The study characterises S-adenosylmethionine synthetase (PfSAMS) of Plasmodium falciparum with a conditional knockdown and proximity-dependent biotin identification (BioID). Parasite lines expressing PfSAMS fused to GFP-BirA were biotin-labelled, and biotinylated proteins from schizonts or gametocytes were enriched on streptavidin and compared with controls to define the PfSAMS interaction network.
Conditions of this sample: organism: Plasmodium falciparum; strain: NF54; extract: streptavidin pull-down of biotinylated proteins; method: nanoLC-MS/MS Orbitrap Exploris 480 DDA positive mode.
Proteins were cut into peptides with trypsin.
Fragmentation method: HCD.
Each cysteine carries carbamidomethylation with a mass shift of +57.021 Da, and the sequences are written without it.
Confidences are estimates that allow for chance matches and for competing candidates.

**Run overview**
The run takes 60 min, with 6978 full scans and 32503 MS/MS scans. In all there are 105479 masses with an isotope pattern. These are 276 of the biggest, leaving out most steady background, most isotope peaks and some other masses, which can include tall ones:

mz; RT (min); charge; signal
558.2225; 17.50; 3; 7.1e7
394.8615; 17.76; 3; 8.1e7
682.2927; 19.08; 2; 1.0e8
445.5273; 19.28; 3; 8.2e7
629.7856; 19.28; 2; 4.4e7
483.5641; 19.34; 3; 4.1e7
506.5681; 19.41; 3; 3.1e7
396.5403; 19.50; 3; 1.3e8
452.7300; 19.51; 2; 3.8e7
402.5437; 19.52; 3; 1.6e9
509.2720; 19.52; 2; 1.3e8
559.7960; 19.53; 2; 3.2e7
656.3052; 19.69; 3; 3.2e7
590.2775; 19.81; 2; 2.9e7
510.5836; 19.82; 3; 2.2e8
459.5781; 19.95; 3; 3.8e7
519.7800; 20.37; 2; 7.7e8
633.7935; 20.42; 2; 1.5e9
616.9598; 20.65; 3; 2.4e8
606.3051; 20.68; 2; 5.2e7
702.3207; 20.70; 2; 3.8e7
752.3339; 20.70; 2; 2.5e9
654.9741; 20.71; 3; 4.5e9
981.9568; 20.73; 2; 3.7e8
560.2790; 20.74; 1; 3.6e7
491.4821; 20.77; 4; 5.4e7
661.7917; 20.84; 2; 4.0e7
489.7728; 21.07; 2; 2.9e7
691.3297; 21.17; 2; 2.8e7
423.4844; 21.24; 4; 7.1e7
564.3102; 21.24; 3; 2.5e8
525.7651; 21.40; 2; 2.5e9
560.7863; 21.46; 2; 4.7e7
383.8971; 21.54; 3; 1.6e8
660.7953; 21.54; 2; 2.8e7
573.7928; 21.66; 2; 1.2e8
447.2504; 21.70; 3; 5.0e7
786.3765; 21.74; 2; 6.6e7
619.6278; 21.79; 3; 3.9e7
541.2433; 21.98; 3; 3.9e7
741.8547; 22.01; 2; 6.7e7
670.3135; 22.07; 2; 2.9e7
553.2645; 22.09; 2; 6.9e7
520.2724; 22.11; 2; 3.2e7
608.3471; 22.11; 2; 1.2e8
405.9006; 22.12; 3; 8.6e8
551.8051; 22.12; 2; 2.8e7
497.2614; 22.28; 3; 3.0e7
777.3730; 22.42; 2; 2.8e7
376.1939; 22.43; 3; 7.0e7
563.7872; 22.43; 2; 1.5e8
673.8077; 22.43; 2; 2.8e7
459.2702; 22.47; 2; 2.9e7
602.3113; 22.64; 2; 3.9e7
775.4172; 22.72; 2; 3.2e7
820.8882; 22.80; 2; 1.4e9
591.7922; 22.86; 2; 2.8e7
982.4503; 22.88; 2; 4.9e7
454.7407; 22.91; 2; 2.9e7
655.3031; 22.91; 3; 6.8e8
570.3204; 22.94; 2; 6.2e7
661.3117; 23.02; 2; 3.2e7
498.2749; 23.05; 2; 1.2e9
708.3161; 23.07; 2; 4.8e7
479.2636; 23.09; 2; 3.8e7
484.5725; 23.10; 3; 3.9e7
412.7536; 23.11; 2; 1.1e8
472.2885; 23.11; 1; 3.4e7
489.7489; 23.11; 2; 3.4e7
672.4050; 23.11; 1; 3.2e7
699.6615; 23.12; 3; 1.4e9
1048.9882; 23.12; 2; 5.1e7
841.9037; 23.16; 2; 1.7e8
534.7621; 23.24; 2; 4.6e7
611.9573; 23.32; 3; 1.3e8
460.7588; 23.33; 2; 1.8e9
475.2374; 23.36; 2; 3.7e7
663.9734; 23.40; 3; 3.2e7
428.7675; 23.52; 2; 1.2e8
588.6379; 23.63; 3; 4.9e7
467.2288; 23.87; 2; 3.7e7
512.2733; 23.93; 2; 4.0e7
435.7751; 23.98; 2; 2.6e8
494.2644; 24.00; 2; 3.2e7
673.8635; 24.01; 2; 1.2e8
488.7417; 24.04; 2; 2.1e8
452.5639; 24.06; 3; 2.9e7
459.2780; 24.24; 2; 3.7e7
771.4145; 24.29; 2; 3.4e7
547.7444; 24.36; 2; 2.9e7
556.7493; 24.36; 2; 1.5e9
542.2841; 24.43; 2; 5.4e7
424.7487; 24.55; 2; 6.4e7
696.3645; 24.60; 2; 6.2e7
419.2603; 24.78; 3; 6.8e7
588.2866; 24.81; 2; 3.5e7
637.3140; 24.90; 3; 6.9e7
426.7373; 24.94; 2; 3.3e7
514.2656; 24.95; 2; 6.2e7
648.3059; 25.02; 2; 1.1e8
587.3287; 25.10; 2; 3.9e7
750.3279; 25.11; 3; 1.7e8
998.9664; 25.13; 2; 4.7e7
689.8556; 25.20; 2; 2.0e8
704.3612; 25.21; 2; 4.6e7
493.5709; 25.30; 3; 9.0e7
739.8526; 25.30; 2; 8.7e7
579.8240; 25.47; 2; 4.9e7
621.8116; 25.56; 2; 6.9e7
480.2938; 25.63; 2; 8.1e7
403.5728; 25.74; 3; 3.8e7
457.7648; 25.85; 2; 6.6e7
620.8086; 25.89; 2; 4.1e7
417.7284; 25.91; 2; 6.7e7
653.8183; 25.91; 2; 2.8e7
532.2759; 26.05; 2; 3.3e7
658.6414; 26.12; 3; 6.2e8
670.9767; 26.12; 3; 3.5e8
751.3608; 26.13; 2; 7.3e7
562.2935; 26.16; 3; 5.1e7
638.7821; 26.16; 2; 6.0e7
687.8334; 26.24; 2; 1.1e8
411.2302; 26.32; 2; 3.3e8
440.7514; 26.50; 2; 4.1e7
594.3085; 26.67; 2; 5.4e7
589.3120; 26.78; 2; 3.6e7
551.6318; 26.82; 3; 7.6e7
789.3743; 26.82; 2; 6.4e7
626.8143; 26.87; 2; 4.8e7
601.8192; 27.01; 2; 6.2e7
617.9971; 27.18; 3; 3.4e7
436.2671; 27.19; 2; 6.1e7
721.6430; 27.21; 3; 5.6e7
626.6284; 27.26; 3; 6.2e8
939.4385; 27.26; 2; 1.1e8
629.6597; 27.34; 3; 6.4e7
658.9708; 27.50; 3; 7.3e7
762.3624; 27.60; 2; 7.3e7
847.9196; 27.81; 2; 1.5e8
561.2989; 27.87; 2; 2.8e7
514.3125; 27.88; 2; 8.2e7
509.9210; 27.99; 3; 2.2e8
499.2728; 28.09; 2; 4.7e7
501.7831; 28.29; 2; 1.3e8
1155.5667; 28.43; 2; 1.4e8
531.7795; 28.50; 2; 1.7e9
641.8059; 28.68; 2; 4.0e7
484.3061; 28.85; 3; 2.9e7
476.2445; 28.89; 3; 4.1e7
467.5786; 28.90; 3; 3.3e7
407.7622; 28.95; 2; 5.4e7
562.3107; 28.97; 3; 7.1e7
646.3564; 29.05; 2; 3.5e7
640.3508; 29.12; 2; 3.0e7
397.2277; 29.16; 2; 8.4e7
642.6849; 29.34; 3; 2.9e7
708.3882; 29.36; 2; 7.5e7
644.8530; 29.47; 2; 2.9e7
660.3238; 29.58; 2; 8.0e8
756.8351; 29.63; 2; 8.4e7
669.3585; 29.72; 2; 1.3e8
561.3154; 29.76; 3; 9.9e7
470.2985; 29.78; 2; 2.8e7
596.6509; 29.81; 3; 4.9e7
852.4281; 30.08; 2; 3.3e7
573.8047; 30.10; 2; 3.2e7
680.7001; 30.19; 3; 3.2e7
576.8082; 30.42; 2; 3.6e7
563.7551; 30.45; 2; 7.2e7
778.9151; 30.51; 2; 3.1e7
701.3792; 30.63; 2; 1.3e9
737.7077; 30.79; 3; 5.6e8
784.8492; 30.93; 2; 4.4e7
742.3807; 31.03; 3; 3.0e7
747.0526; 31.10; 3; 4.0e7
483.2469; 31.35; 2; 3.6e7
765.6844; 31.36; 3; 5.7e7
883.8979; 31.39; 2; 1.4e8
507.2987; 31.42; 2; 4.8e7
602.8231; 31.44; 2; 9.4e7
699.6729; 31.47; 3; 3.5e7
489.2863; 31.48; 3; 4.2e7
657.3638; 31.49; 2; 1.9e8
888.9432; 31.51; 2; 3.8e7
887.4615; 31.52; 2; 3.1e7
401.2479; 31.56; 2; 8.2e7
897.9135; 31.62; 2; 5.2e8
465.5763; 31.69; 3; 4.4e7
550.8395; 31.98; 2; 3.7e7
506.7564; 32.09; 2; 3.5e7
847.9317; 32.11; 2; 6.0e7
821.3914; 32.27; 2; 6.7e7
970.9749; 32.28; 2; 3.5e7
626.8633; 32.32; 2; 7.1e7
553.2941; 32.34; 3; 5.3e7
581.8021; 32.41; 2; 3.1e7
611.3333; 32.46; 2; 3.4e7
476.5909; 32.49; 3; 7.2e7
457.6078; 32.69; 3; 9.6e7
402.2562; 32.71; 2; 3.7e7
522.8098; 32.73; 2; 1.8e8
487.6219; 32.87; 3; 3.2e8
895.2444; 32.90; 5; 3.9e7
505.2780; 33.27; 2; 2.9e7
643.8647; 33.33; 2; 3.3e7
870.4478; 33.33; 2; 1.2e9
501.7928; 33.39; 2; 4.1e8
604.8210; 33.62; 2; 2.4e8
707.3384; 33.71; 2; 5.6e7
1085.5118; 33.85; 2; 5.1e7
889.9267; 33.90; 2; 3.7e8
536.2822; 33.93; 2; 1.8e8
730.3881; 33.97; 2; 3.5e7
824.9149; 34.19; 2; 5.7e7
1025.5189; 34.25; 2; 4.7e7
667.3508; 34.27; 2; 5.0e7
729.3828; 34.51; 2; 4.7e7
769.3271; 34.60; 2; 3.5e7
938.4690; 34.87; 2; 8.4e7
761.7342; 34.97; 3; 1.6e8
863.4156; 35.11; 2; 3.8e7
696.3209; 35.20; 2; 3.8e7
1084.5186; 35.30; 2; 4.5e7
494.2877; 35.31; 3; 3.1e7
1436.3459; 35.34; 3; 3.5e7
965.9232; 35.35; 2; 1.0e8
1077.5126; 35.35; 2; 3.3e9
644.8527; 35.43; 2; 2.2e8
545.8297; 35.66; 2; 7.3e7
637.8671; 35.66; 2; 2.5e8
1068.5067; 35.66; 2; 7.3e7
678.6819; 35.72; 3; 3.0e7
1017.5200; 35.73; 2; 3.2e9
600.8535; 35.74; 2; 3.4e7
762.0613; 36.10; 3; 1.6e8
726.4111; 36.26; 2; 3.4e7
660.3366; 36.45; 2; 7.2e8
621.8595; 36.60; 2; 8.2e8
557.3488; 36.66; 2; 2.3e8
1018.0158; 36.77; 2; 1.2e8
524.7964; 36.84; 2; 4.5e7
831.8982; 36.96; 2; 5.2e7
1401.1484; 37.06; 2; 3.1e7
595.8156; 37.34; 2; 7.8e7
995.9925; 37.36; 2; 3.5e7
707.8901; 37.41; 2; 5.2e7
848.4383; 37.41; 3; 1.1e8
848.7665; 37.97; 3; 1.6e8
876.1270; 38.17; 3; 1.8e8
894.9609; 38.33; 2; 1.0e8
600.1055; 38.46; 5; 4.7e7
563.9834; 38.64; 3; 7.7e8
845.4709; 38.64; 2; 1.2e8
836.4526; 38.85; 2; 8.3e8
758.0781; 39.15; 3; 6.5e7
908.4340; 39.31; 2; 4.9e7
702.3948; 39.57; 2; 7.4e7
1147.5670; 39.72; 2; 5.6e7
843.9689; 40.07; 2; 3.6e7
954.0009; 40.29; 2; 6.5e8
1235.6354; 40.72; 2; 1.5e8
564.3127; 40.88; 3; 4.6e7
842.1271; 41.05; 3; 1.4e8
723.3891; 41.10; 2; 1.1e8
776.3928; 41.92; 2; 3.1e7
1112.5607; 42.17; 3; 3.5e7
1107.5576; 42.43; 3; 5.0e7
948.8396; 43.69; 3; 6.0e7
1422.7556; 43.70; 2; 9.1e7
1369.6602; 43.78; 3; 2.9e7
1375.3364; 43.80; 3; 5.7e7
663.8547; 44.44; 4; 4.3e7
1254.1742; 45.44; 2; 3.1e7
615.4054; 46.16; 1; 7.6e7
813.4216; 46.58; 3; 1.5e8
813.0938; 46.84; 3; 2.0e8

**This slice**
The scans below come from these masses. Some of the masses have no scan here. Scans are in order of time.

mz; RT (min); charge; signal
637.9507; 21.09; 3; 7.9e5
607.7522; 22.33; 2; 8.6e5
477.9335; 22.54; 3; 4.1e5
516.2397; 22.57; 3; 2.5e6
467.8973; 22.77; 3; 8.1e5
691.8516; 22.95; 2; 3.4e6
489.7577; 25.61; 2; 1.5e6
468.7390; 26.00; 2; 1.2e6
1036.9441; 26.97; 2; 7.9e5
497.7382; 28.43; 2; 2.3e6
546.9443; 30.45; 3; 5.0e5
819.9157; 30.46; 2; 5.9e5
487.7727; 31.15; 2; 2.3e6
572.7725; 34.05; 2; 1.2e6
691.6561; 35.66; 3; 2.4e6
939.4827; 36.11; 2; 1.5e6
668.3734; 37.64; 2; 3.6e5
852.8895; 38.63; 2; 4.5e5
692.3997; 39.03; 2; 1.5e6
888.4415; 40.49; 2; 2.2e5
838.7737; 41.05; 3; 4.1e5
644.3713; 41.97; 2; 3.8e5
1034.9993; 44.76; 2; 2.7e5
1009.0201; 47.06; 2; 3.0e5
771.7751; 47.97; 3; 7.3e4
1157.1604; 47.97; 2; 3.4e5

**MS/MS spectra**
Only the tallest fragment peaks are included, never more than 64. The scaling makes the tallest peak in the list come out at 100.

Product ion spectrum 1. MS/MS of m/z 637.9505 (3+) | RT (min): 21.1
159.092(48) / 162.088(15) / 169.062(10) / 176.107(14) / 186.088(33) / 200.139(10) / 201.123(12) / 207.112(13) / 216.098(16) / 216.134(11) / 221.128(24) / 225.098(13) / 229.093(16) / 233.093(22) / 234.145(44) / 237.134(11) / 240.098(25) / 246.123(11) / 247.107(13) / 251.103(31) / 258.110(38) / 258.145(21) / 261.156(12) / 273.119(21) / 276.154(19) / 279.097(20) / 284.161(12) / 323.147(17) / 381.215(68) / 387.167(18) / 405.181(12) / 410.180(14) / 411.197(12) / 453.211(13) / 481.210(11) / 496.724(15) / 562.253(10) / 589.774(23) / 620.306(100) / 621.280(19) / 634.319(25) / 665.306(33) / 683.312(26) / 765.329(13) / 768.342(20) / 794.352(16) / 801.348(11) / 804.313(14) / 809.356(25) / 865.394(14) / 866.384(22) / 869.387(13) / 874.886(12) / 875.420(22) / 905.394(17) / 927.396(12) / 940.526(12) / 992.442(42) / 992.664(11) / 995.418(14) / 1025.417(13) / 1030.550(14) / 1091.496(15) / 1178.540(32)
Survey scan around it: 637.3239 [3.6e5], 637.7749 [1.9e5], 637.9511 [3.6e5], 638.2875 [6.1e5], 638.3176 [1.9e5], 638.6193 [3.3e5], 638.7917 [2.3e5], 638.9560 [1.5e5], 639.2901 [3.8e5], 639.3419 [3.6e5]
Best candidate: YDNNNLSVSHYDDVEK, 99%
Peaks accounted for: a2 (251.103), y2-H2O (258.145), y2 (276.154), b2 (279.097), internal-SVSH (411.197), y7++ (453.211), y8++ (496.724), y10++ (589.774), y6 (768.342), b7-NH3 (804.313), y15-NH3++ (866.384), y15++ (874.886), y7 (905.394), y8 (992.442), y9 (1091.496), y10 (1178.540)

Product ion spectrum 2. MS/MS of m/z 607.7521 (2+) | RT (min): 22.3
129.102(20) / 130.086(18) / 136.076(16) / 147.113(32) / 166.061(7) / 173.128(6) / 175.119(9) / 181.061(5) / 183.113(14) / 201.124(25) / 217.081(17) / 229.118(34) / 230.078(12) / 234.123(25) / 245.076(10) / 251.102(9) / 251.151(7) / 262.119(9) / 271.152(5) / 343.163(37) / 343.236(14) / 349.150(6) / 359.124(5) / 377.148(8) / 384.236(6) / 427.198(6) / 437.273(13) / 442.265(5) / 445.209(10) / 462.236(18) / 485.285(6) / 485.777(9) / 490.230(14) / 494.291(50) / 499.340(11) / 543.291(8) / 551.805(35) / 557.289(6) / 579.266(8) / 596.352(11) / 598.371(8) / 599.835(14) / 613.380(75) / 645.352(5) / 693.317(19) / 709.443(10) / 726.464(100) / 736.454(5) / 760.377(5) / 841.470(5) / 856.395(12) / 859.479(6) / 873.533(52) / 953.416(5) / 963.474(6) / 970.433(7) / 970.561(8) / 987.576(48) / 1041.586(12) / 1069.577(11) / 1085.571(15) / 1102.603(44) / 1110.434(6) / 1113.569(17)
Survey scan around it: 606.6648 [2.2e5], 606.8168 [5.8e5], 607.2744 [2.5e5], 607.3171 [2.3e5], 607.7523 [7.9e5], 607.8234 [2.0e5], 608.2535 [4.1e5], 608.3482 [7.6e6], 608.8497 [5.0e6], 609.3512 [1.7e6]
Best candidate: DENYNCMLR, 90%
Peaks accounted for: immonium Y (136.076), y1 (175.119), a2 (217.081), b2 (245.076), b3 (359.124), y4 (579.266), y5 (693.317), y6 (856.395), y7 (970.433)
Another precursor seems to contribute: LDNFINRPVK (2+), giving y1 (147.113), b2 (229.118), b3 (343.163), y3 (343.236), b4 (490.230), y5 (613.380), y6 (726.464), y7 (873.533), y8 (987.576), b9 (1069.577), y9 (1102.603)

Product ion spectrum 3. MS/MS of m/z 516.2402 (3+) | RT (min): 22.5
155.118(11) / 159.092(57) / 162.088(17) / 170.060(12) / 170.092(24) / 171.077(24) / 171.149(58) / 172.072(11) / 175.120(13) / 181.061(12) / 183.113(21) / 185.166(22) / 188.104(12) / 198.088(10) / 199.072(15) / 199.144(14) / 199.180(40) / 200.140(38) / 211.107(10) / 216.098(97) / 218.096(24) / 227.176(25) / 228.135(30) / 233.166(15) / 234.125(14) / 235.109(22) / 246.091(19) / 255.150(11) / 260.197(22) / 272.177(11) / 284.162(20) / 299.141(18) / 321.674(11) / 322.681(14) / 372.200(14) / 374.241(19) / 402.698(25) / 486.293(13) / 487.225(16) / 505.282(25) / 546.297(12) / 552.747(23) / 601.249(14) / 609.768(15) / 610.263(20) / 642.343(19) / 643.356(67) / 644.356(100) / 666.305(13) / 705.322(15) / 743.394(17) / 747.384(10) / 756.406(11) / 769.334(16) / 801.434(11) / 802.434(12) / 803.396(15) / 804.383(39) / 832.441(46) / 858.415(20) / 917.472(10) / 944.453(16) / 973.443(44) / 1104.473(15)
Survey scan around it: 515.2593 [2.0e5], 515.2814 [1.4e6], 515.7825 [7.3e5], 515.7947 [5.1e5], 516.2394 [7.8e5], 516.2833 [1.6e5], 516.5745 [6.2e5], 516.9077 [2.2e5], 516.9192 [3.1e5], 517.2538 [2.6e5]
Best candidate: TNINMDDTHMNIK, 99%
Peaks accounted for: a2 (188.104), b2-H2O (198.088), b2-NH3 (199.072), b2 (216.098), y2 (260.197), y5++ (321.674), y6++ (372.200), y3 (374.241), y8++ (487.225), y4 (505.282), y9++ (552.747), y10-NH3++ (601.249), y10++ (609.768), y5 (642.343), y11++ (666.305), y6 (743.394), y7 (858.415), y8 (973.443)

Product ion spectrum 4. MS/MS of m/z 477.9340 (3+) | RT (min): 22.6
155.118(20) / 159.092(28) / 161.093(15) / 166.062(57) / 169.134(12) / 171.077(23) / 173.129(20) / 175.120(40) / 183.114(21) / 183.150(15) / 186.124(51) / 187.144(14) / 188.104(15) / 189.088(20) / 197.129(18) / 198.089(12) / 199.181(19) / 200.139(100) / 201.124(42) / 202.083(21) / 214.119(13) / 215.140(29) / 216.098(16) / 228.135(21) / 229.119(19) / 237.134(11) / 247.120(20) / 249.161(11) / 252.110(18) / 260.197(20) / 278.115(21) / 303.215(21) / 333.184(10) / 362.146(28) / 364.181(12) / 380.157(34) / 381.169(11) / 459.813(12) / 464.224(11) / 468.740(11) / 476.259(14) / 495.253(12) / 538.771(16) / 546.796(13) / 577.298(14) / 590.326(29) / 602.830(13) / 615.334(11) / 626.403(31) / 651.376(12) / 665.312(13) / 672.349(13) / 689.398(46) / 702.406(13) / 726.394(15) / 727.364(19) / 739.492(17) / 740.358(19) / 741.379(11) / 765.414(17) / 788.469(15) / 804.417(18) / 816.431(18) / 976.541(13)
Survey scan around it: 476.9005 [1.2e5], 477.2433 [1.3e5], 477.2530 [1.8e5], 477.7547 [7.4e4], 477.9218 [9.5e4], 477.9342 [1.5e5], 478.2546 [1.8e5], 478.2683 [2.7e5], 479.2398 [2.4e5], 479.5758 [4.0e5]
Best candidate: NILDSTVVSNNKK, 75%
Peaks accounted for: a2 (200.139), b2 (228.135), y5 (590.326), y11++ (602.830), y6 (689.398), y7 (788.469), y9 (976.541)

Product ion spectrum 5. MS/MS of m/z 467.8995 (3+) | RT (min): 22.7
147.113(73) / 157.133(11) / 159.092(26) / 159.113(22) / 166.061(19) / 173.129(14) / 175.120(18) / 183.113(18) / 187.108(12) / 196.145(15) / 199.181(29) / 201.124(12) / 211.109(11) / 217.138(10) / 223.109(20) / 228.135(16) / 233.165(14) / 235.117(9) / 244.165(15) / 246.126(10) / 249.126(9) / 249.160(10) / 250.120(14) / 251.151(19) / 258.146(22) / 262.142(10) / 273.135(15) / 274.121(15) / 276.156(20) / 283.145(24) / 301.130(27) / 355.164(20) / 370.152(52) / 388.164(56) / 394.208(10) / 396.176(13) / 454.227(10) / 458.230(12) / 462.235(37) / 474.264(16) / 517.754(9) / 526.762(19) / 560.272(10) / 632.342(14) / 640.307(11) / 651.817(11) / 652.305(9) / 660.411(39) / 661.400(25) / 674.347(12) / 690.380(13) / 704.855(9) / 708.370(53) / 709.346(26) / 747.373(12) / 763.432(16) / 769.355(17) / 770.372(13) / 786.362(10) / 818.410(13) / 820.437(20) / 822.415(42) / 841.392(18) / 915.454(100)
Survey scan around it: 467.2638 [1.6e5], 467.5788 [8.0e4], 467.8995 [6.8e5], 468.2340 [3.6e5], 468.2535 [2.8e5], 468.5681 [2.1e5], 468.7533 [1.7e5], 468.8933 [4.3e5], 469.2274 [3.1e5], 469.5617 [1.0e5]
Best candidate: VSYHPADAVWEK, 99%
Peaks accounted for: y1 (147.113), immonium W (159.092), a2 (159.113), b2 (187.108), y3-NH3++ (223.109), b4-H2O++ (235.117), y2-H2O (258.146), y2 (276.156), internal-PADA (355.164), internal-SYH-H2O (370.152), internal-SYH (388.164), internal-PADAV (454.227), y8++ (458.230), y3 (462.235), y9-H2O++ (517.754), y9++ (526.762), y5 (632.342), internal-PADAVW (640.307), y11++ (651.817), y6 (747.373), y7 (818.410), b8 (841.392), y8 (915.454)

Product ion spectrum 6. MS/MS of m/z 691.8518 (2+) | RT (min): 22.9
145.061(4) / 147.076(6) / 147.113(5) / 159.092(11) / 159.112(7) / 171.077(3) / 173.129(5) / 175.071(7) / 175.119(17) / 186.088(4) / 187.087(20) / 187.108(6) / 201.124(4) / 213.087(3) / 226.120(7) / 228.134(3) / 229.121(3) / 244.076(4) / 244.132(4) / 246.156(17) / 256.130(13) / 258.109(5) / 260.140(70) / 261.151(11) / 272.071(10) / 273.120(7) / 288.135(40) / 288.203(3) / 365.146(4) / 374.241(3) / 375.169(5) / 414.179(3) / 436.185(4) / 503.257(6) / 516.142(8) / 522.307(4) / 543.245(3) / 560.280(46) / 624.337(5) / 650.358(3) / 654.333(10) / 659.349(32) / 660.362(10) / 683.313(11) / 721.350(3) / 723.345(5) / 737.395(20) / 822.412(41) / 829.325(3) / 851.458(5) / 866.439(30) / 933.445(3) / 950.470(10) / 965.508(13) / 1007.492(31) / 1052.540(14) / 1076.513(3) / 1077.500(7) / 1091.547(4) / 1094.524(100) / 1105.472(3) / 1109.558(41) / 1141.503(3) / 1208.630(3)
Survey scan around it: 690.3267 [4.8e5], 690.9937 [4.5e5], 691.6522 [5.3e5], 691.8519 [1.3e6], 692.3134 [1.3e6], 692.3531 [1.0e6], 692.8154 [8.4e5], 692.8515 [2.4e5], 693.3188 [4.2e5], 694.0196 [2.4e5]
Best candidate: unassigned

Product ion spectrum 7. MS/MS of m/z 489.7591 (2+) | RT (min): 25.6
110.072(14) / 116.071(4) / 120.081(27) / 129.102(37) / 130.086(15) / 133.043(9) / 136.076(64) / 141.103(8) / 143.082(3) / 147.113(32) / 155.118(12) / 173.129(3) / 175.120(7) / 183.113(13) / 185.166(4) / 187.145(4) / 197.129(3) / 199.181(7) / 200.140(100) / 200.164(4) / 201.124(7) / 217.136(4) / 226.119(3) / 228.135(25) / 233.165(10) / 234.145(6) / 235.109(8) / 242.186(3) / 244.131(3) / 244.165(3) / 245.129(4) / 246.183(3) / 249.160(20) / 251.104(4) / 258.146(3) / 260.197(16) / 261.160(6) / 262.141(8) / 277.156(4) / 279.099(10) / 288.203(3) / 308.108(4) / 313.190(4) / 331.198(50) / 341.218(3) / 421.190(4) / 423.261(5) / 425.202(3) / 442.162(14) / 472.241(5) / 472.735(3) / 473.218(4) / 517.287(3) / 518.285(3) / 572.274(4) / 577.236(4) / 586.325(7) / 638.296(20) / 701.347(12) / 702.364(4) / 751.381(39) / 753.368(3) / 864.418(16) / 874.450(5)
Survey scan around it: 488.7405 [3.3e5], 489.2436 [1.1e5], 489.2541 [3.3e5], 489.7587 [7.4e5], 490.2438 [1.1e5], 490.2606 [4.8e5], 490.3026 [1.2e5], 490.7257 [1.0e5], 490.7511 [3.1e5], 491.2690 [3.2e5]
Best candidate: NIIFCPSK, 98%
Peaks accounted for: immonium F (120.081), y1-H2O (129.102), y1-NH3 (130.086), immonium C(cam) (133.043), y1 (147.113), a2 (200.140), b2 (228.135), internal-IF-CO (233.165), y2 (234.145), internal-IF (261.160), internal-FC (308.108), y3-H2O (313.190), y3 (331.198), b3 (341.218), internal-IFC (421.190), y4-H2O (473.218), y5 (638.296), y6 (751.381)

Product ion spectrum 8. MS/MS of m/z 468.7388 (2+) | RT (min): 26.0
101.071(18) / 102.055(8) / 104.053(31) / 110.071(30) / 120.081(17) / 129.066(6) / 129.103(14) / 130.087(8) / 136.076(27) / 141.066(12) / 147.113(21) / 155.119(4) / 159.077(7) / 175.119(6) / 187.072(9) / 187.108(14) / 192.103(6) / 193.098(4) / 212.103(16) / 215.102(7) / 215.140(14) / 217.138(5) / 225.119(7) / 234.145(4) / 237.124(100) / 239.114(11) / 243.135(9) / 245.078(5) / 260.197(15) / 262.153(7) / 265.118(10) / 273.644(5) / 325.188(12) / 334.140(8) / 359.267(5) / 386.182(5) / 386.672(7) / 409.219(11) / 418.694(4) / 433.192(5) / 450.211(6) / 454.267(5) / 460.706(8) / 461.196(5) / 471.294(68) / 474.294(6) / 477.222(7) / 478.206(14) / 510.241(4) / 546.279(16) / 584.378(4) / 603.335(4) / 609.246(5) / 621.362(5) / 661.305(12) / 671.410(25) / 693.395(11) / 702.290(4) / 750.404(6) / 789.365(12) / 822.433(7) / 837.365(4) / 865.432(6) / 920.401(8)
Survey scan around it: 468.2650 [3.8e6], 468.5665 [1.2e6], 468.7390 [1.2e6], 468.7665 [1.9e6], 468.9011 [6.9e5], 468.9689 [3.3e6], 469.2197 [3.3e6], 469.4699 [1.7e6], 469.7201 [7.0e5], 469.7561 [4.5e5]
Best candidate: ADEFDVIK, 90%
Peaks accounted for: immonium E (102.055), immonium F (120.081), y1-H2O (129.103), y1-NH3 (130.087), y1 (147.113), a2 (159.077), b2 (187.072), y2 (260.197), y3 (359.267), y4 (474.294), y5 (621.362), y6 (750.404), y7 (865.432)
Another precursor seems to contribute: QQTHMLDVMQDHFSR (4+), giving y1 (175.119), y2 (262.153), y3 (409.219), y4 (546.279), y5 (661.305), y6 (789.365), y7 (920.401)

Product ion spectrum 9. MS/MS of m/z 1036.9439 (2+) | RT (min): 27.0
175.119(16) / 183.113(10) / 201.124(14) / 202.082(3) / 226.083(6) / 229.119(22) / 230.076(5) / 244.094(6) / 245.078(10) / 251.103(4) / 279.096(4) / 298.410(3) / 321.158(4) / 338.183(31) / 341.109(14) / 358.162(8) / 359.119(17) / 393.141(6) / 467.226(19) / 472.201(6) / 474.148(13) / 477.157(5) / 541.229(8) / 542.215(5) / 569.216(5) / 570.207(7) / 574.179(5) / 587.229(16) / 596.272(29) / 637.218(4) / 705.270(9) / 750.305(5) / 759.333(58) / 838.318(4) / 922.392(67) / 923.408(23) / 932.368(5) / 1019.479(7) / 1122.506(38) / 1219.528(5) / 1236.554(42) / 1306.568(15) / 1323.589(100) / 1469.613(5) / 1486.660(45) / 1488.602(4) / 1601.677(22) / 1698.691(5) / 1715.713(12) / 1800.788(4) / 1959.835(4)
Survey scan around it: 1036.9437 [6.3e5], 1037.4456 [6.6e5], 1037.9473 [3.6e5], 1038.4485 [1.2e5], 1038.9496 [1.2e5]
Best candidate: LDENDYSNSLYYEEYR, 99%
Peaks accounted for: y1 (175.119), a2 (201.124), internal-SN (202.082), internal-EN-H2O (226.083), b2 (229.119), internal-ND (230.076), internal-EN (244.094), internal-DE (245.078), internal-YS (251.103), internal-DY (279.096), y2-NH3 (321.158), y2 (338.183), internal-DEN-H2O (341.109), b3 (358.162), internal-DEN (359.119), internal-NDY (393.141), y3 (467.226), b4 (472.201), internal-DEND (474.148), b5-H2O (569.216), b5-NH3 (570.207), b5 (587.229), y4 (596.272), b6 (750.305), y5 (759.333), y6 (922.392), y8 (1122.506), y9-NH3 (1219.528), y9 (1236.554), y10-NH3 (1306.568), y10 (1323.589), y11-NH3 (1469.613), y11 (1486.660), y12 (1601.677), y13-NH3 (1698.691), y13 (1715.713)

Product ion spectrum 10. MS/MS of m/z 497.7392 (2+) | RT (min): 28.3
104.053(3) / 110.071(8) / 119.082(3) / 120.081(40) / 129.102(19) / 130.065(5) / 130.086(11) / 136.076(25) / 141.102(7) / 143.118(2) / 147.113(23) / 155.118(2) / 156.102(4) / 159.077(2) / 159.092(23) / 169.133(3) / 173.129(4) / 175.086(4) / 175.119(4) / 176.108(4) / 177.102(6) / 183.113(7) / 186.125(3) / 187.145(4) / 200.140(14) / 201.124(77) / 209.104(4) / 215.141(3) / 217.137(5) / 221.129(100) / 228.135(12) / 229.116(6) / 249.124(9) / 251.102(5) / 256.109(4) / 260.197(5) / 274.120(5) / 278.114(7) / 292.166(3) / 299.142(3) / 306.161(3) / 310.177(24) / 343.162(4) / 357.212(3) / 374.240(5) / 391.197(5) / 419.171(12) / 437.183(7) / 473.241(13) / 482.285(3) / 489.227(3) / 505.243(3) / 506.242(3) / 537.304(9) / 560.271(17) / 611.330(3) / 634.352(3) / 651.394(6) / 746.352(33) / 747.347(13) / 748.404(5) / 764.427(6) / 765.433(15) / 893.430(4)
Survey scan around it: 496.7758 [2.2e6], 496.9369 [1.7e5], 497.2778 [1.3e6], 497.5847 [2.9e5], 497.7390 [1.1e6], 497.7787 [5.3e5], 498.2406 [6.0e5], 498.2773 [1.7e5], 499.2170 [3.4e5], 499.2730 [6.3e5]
Best candidate: TFWSYYK, 99%
Peaks accounted for: immonium F (120.081), y1-H2O (129.102), y1-NH3 (130.086), immonium Y (136.076), y1 (147.113), immonium W (159.092), a2 (221.129), b2 (249.124), internal-SY (251.102), internal-WS-H2O (256.109), internal-WS (274.120), y2-H2O (292.166), y2 (310.177), internal-WSY-H2O (419.171), internal-WSY (437.183), y3 (473.241), precursor-NH3++ (489.227), y4 (560.271), y5 (746.352), y6 (893.430)

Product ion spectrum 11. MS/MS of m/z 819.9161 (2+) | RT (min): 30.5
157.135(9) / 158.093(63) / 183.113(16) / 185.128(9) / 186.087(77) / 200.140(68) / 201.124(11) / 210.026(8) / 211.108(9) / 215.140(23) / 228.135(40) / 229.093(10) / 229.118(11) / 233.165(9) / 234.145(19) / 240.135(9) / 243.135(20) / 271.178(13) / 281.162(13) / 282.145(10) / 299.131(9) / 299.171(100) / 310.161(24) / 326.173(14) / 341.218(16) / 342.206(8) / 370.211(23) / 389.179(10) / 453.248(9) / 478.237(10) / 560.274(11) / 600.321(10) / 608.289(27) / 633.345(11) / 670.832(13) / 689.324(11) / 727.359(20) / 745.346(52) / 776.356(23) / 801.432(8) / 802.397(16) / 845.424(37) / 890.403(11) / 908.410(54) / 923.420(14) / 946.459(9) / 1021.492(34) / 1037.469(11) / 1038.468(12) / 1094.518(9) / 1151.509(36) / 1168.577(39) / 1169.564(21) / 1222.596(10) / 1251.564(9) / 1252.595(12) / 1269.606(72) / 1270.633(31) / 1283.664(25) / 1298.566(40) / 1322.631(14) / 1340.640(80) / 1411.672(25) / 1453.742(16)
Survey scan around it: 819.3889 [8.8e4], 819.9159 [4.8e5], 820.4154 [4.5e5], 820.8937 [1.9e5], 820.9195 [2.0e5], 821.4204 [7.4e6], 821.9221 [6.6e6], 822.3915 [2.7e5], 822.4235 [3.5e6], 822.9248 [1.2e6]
Best candidate: NALATFLYHTGSESK, 99%
Peaks accounted for: internal-AL-CO (157.135), a2 (158.093), internal-AL (185.128), b2 (186.087), y2 (234.145), a3 (271.178), b3-H2O (281.162), b3-NH3 (282.145), b3 (299.171), b4 (370.211), b5-H2O (453.248), b6-H2O (600.321), y6 (608.289), y12++ (670.832), y13++ (727.359), y7 (745.346), y8-H2O (890.403), y8 (908.410), y9 (1021.492), y10 (1168.577), y11-NH3 (1252.595), y11 (1269.606), y12-H2O (1322.631), y12 (1340.640), y13 (1453.742)

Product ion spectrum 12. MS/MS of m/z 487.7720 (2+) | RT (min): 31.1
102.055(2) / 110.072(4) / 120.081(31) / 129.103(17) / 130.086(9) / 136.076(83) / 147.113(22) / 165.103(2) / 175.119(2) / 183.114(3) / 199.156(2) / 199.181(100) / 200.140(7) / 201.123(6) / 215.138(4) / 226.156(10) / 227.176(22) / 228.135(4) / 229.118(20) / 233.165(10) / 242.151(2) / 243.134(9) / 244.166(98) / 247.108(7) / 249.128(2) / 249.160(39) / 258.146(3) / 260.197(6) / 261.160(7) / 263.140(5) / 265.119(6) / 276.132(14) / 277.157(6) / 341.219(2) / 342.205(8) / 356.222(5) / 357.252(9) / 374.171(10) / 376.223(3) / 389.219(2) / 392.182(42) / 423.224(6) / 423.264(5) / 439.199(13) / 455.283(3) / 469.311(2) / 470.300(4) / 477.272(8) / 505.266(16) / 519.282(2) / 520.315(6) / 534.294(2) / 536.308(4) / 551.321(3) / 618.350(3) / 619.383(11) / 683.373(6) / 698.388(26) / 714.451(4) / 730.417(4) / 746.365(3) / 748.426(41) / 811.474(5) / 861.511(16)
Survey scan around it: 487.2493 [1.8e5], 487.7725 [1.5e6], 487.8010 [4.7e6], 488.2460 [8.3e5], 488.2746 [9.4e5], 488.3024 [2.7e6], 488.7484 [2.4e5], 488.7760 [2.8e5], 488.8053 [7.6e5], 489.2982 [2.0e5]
Best candidate: YIFQYIK, 99%
Peaks accounted for: immonium F (120.081), y1-H2O (129.103), y1-NH3 (130.086), immonium Y (136.076), y1 (147.113), a2 (249.160), y2 (260.197), b2 (277.157), internal-IFQ (389.219), y3 (423.264), internal-FQY (439.199), y4-NH3 (534.294), y4 (551.321), y5 (698.388), y6 (811.474)
Another precursor seems to contribute: IIEVYIPK (2+), giving b2 (227.176), y2 (244.166), b3 (356.222), y3 (357.252), y4 (520.315), b5 (618.350), y5 (619.383), y6 (748.426), y7 (861.511)

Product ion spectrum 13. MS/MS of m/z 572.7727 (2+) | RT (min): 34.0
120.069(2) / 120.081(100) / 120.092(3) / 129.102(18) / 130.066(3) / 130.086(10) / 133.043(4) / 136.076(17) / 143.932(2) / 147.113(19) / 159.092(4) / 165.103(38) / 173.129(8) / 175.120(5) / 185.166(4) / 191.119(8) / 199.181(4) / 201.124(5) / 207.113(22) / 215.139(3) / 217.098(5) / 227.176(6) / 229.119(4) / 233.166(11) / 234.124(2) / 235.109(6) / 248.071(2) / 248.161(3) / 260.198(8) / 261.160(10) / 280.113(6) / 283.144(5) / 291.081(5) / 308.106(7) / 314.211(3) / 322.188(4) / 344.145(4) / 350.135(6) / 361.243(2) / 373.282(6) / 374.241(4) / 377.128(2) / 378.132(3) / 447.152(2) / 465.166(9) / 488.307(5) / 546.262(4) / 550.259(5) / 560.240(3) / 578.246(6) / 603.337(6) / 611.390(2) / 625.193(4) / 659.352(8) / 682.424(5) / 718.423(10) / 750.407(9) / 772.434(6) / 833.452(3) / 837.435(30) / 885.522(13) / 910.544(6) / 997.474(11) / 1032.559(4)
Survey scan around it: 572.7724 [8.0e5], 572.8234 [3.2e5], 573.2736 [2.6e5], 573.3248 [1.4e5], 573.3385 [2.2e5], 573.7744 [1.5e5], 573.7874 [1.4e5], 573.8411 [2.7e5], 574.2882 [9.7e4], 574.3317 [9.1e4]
Best candidate: FCSFDDLLK, 99%
Peaks accounted for: immonium F (120.081), y1-H2O (129.102), y1-NH3 (130.086), immonium C(cam) (133.043), y1 (147.113), internal-LL-CO (199.181), internal-DL-CO (201.124), internal-SF-CO (207.113), internal-SF-H2O (217.098), internal-LL (227.176), internal-DL (229.119), internal-SF (235.109), internal-CS (248.071), y2 (260.198), a2 (280.113), b2 (308.106), internal-DDL (344.145), internal-SFD (350.135), y3 (373.282), b3-H2O (377.128), internal-FDD (378.132), internal-SFDD (465.166), y4 (488.307), y5 (603.337), y6 (750.407), y7 (837.435), y8 (997.474)

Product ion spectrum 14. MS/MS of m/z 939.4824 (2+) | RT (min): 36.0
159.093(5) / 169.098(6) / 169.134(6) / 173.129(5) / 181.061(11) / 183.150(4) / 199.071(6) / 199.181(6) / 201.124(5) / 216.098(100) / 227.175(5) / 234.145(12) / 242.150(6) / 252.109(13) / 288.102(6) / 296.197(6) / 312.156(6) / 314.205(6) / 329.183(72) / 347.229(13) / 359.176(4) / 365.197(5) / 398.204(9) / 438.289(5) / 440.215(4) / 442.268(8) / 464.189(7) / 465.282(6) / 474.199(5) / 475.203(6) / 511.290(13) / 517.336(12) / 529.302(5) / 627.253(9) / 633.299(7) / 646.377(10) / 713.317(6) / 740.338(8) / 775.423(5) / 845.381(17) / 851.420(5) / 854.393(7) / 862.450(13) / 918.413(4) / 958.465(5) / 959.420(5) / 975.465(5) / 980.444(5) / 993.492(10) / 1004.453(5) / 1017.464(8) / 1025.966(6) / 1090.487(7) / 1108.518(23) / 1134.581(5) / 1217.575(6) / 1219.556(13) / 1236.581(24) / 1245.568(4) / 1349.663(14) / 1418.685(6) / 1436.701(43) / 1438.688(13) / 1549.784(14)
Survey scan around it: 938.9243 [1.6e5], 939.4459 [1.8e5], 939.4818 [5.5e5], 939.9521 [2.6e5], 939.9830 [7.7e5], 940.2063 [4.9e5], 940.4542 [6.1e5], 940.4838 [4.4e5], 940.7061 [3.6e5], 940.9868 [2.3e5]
Best candidate: SQLLSIQDMSEEGLLSK, 99%
Peaks accounted for: internal-LS-CO (173.129), b2-NH3 (199.071), internal-LL-CO (199.181), internal-LS (201.124), b2 (216.098), internal-LL (227.175), y2 (234.145), internal-QL (242.150), internal-LLS-H2O (296.197), b3-NH3 (312.156), internal-LLS (314.205), b3 (329.183), y3 (347.229), b4 (442.268), b5-H2O (511.290), y5 (517.336), b5 (529.302), y6 (646.377), y7 (775.423), y8 (862.450), y9 (993.492), y10 (1108.518), y11-NH3 (1219.556), y11 (1236.581), y12 (1349.663), y13-H2O (1418.685), y13 (1436.701), y14 (1549.784)

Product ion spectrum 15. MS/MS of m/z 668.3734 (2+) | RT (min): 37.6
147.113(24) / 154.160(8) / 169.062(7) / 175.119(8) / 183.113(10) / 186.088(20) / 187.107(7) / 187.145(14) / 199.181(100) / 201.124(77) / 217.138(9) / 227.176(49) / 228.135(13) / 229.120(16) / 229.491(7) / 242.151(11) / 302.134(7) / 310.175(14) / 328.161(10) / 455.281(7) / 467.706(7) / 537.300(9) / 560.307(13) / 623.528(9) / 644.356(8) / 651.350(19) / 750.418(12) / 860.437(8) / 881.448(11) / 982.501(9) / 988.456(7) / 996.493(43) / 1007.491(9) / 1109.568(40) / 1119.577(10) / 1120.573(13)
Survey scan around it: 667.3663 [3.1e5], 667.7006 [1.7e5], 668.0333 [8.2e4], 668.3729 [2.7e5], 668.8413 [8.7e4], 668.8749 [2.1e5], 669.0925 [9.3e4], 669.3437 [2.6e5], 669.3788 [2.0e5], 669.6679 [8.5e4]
Best candidate: LLLDMVNNIYK, 99%
Peaks accounted for: y1 (147.113), a2 (199.181), internal-LD-CO (201.124), b2 (227.176), internal-NI (228.135), internal-LD (229.120), y2 (310.175), internal-VNN (328.161), b4 (455.281), y4 (537.300), y5 (651.350), y6 (750.418), y7 (881.448), y8 (996.493), y9 (1109.568)

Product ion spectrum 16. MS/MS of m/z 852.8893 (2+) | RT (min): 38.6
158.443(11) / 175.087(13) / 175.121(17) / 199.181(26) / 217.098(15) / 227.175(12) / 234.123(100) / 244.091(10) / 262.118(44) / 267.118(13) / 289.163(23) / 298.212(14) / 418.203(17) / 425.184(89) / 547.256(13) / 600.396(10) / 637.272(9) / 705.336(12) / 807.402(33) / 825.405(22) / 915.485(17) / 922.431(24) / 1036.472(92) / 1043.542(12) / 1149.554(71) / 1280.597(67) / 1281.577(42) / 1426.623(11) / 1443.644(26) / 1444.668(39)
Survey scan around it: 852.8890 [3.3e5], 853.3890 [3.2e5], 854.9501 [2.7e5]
Best candidate: NFYMINDFLEENR, 99%
Peaks accounted for: y1 (175.121), a2 (234.123), internal-EN (244.091), b2 (262.118), y2 (289.163), y3 (418.203), b3 (425.184), y4 (547.256), y6 (807.402), y7 (922.431), y8 (1036.472), y9 (1149.554), y10 (1280.597), y11-NH3 (1426.623), y11 (1443.644)

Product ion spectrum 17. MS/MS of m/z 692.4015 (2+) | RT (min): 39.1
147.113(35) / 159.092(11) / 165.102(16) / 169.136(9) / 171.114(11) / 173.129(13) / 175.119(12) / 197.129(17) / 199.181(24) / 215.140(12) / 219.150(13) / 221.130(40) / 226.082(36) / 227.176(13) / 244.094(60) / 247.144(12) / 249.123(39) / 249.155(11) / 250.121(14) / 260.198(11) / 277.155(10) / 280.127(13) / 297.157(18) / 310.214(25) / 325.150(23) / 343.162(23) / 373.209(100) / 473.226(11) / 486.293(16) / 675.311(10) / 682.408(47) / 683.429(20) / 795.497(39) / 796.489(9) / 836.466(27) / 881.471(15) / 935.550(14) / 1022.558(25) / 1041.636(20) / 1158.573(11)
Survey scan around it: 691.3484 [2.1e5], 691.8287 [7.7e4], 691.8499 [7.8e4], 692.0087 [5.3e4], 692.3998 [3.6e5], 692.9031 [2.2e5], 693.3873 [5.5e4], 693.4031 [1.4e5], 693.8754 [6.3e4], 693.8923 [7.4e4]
Best candidate: ENVFVLPVIPEK, 99%
Peaks accounted for: y1 (147.113), internal-PV-CO (169.136), internal-PV (197.129), internal-VF-CO (219.150), b2-H2O (226.082), b2 (244.094), internal-VF (247.144), internal-VLP (310.214), b3-H2O (325.150), b3 (343.162), y3 (373.209), y4 (486.293), y6 (682.408), y7 (795.497), b8-NH3 (881.471), y9 (1041.636)

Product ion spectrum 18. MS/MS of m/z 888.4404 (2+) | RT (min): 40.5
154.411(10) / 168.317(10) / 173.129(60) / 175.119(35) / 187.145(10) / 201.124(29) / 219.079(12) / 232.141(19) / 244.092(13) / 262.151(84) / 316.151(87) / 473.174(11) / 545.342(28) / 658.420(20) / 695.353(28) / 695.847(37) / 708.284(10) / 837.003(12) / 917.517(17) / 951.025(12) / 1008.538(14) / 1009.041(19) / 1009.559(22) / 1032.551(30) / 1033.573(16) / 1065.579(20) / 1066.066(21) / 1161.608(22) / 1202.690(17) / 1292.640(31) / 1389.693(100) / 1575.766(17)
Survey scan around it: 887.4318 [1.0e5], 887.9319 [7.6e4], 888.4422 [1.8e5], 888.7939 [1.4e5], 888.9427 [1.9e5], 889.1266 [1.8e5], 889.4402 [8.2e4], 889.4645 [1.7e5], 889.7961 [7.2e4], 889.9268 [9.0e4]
Best candidate: SLDAPMEDCVISILGR, 99%
Peaks accounted for: a2 (173.129), y1 (175.119), b2 (201.124), y2 (232.141), b3 (316.151), internal-PMED (473.174), y5 (545.342), y6 (658.420), y12++ (695.353), y8 (917.517), y9 (1032.551), y10 (1161.608), y11 (1292.640), y12 (1389.693), y14 (1575.766)

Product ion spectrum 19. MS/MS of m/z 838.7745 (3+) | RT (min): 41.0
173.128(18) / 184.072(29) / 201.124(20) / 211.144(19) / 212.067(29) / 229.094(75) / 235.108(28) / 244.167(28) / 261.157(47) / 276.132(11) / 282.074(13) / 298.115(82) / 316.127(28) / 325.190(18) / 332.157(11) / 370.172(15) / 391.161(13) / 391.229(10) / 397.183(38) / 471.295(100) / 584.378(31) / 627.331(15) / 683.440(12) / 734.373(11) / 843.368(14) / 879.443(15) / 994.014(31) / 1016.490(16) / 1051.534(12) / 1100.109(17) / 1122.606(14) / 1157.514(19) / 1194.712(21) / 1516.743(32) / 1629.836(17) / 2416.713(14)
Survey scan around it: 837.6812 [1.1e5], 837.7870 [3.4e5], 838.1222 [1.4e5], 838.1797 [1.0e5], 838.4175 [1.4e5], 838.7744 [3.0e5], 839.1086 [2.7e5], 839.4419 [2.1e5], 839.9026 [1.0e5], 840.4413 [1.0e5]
Best candidate: NNSVLSEESFNVHNIFVLPLNK, 90%
Peaks accounted for: internal-LS-CO (173.128), internal-LS (201.124), internal-LP (211.144), b2-NH3 (212.067), b2 (229.094), internal-SF (235.108), y2 (261.157), b3-H2O (298.115), b3 (316.127), internal-PLN (325.190), b4-H2O (397.183), y4 (471.295), y5 (584.378), y6 (683.440), y17++ (994.014), y19++ (1100.109), y10 (1194.712)

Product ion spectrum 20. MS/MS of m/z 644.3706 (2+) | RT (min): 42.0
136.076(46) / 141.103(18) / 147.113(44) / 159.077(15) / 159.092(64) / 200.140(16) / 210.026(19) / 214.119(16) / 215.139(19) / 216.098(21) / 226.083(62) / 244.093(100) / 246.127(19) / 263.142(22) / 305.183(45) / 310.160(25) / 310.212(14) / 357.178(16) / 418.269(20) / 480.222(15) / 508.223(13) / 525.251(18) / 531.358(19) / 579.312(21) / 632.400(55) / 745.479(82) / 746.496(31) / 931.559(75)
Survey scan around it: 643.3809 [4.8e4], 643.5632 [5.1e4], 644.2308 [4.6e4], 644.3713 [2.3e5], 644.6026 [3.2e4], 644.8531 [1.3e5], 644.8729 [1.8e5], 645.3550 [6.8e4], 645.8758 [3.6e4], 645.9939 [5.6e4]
Best candidate: ENIWLTLISAK, 99%
Peaks accounted for: y1 (147.113), internal-SA (159.077), immonium W (159.092), y2-H2O (200.140), internal-LT (215.139), a2 (216.098), b2-H2O (226.083), b2 (244.093), y3 (305.183), b3 (357.178), y4 (418.269), b4-H2O (525.251), y5 (531.358), y6 (632.400), y7 (745.479), y8 (931.559)

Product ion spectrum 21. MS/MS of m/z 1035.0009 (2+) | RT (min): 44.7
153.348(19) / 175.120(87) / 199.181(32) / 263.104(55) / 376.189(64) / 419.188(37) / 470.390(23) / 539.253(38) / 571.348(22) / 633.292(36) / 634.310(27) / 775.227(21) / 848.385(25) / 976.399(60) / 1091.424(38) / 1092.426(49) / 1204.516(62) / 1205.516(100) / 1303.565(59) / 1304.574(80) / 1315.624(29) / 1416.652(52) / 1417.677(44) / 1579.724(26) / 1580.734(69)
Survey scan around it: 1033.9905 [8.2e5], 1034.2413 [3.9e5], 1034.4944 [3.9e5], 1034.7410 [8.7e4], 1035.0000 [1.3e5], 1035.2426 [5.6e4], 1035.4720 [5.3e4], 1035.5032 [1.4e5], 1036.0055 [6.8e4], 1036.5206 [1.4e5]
Best candidate: FDLIYLVIDQANEDEDR at M+1, 99%
Peaks accounted for: y1 (175.120), b2 (263.104), b3 (376.189), y3 (419.188), y8 (976.399), y9 (1091.424), y9 isotope (1092.426), y10 (1204.516), y10 isotope (1205.516), y11 (1303.565), y11 isotope (1304.574), y12 (1416.652), y13 (1579.724), y13 isotope (1580.734)

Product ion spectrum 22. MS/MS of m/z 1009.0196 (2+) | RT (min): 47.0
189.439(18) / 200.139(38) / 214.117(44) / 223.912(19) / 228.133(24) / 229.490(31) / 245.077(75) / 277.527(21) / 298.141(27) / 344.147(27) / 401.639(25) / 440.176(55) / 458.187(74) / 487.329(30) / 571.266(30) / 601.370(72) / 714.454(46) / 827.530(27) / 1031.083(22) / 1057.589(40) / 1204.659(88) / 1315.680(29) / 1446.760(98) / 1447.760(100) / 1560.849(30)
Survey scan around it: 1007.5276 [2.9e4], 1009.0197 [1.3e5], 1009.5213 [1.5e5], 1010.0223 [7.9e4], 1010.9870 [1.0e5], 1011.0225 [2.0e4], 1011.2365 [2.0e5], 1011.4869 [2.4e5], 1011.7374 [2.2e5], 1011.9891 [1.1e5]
Best candidate: EDVNINQFDDLINNILK, 99%
Peaks accounted for: internal-NI-CO (200.139), internal-VN (214.117), internal-NI (228.133), b2 (245.077), b3 (344.147), b4-H2O (440.176), b4 (458.187), y4 (487.329), b5 (571.266), y5 (601.370), y6 (714.454), y7 (827.530), y9 (1057.589), y10 (1204.659), y11-NH3 (1315.680), y12 (1446.760), y12 isotope (1447.760)

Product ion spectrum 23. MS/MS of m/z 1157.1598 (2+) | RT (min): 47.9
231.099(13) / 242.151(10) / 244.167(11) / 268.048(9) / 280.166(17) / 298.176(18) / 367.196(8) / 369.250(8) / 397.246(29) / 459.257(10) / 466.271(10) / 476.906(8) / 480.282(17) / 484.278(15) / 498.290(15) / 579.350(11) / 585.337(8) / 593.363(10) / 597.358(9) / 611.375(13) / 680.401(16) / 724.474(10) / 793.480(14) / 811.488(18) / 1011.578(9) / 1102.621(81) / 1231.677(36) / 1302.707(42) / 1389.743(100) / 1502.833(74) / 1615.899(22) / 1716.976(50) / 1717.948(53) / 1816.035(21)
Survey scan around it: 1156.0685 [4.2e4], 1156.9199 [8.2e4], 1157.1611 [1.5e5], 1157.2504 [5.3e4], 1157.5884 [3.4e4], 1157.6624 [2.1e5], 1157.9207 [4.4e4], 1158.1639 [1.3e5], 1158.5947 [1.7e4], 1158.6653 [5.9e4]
Best candidate: LSPSLVTLLSAEPEIQYIALR, 90%
Peaks accounted for: internal-IQ (242.151), b3-H2O (280.166), b3 (298.176), b4-H2O (367.196), internal-PSLV (397.246), b5-H2O (480.282), b5 (498.290), b6-H2O (579.350), b6 (597.358), internal-PSLVTL (611.375), b7-H2O (680.401), b8-H2O (793.480), b8 (811.488), y9 (1102.621), y10 (1231.677), y11 (1302.707), y12 (1389.743), y13 (1502.833), y14 (1615.899), y15 (1716.976), y16 (1816.035)

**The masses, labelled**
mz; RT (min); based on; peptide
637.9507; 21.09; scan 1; YDNNNLSVSHYDDVEK
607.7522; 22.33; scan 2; DENYNCMLR
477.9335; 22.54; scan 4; NILDSTVVSNNKK (uncertain)
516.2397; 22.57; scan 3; TNINMDDTHMNIK
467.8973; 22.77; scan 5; VSYHPADAVWEK
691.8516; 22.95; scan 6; unknown
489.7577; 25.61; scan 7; NIIFCPSK
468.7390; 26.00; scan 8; ADEFDVIK
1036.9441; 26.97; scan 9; LDENDYSNSLYYEEYR
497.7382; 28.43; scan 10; TFWSYYK
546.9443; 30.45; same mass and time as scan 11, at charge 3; NALATFLYHTGSESK
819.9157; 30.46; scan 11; NALATFLYHTGSESK
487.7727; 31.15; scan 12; YIFQYIK
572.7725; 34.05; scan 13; FCSFDDLLK
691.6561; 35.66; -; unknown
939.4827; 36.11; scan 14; SQLLSIQDMSEEGLLSK
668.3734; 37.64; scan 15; LLLDMVNNIYK
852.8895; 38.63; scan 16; NFYMINDFLEENR
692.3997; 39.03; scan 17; ENVFVLPVIPEK
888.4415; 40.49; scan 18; SLDAPMEDCVISILGR
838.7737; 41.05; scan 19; NNSVLSEESFNVHNIFVLPLNK
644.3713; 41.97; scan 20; ENIWLTLISAK
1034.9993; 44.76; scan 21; FDLIYLVIDQANEDEDR at M+1
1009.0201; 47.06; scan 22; EDVNINQFDDLINNILK
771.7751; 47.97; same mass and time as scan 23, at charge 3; LSPSLVTLLSAEPEIQYIALR
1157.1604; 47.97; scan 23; LSPSLVTLLSAEPEIQYIALR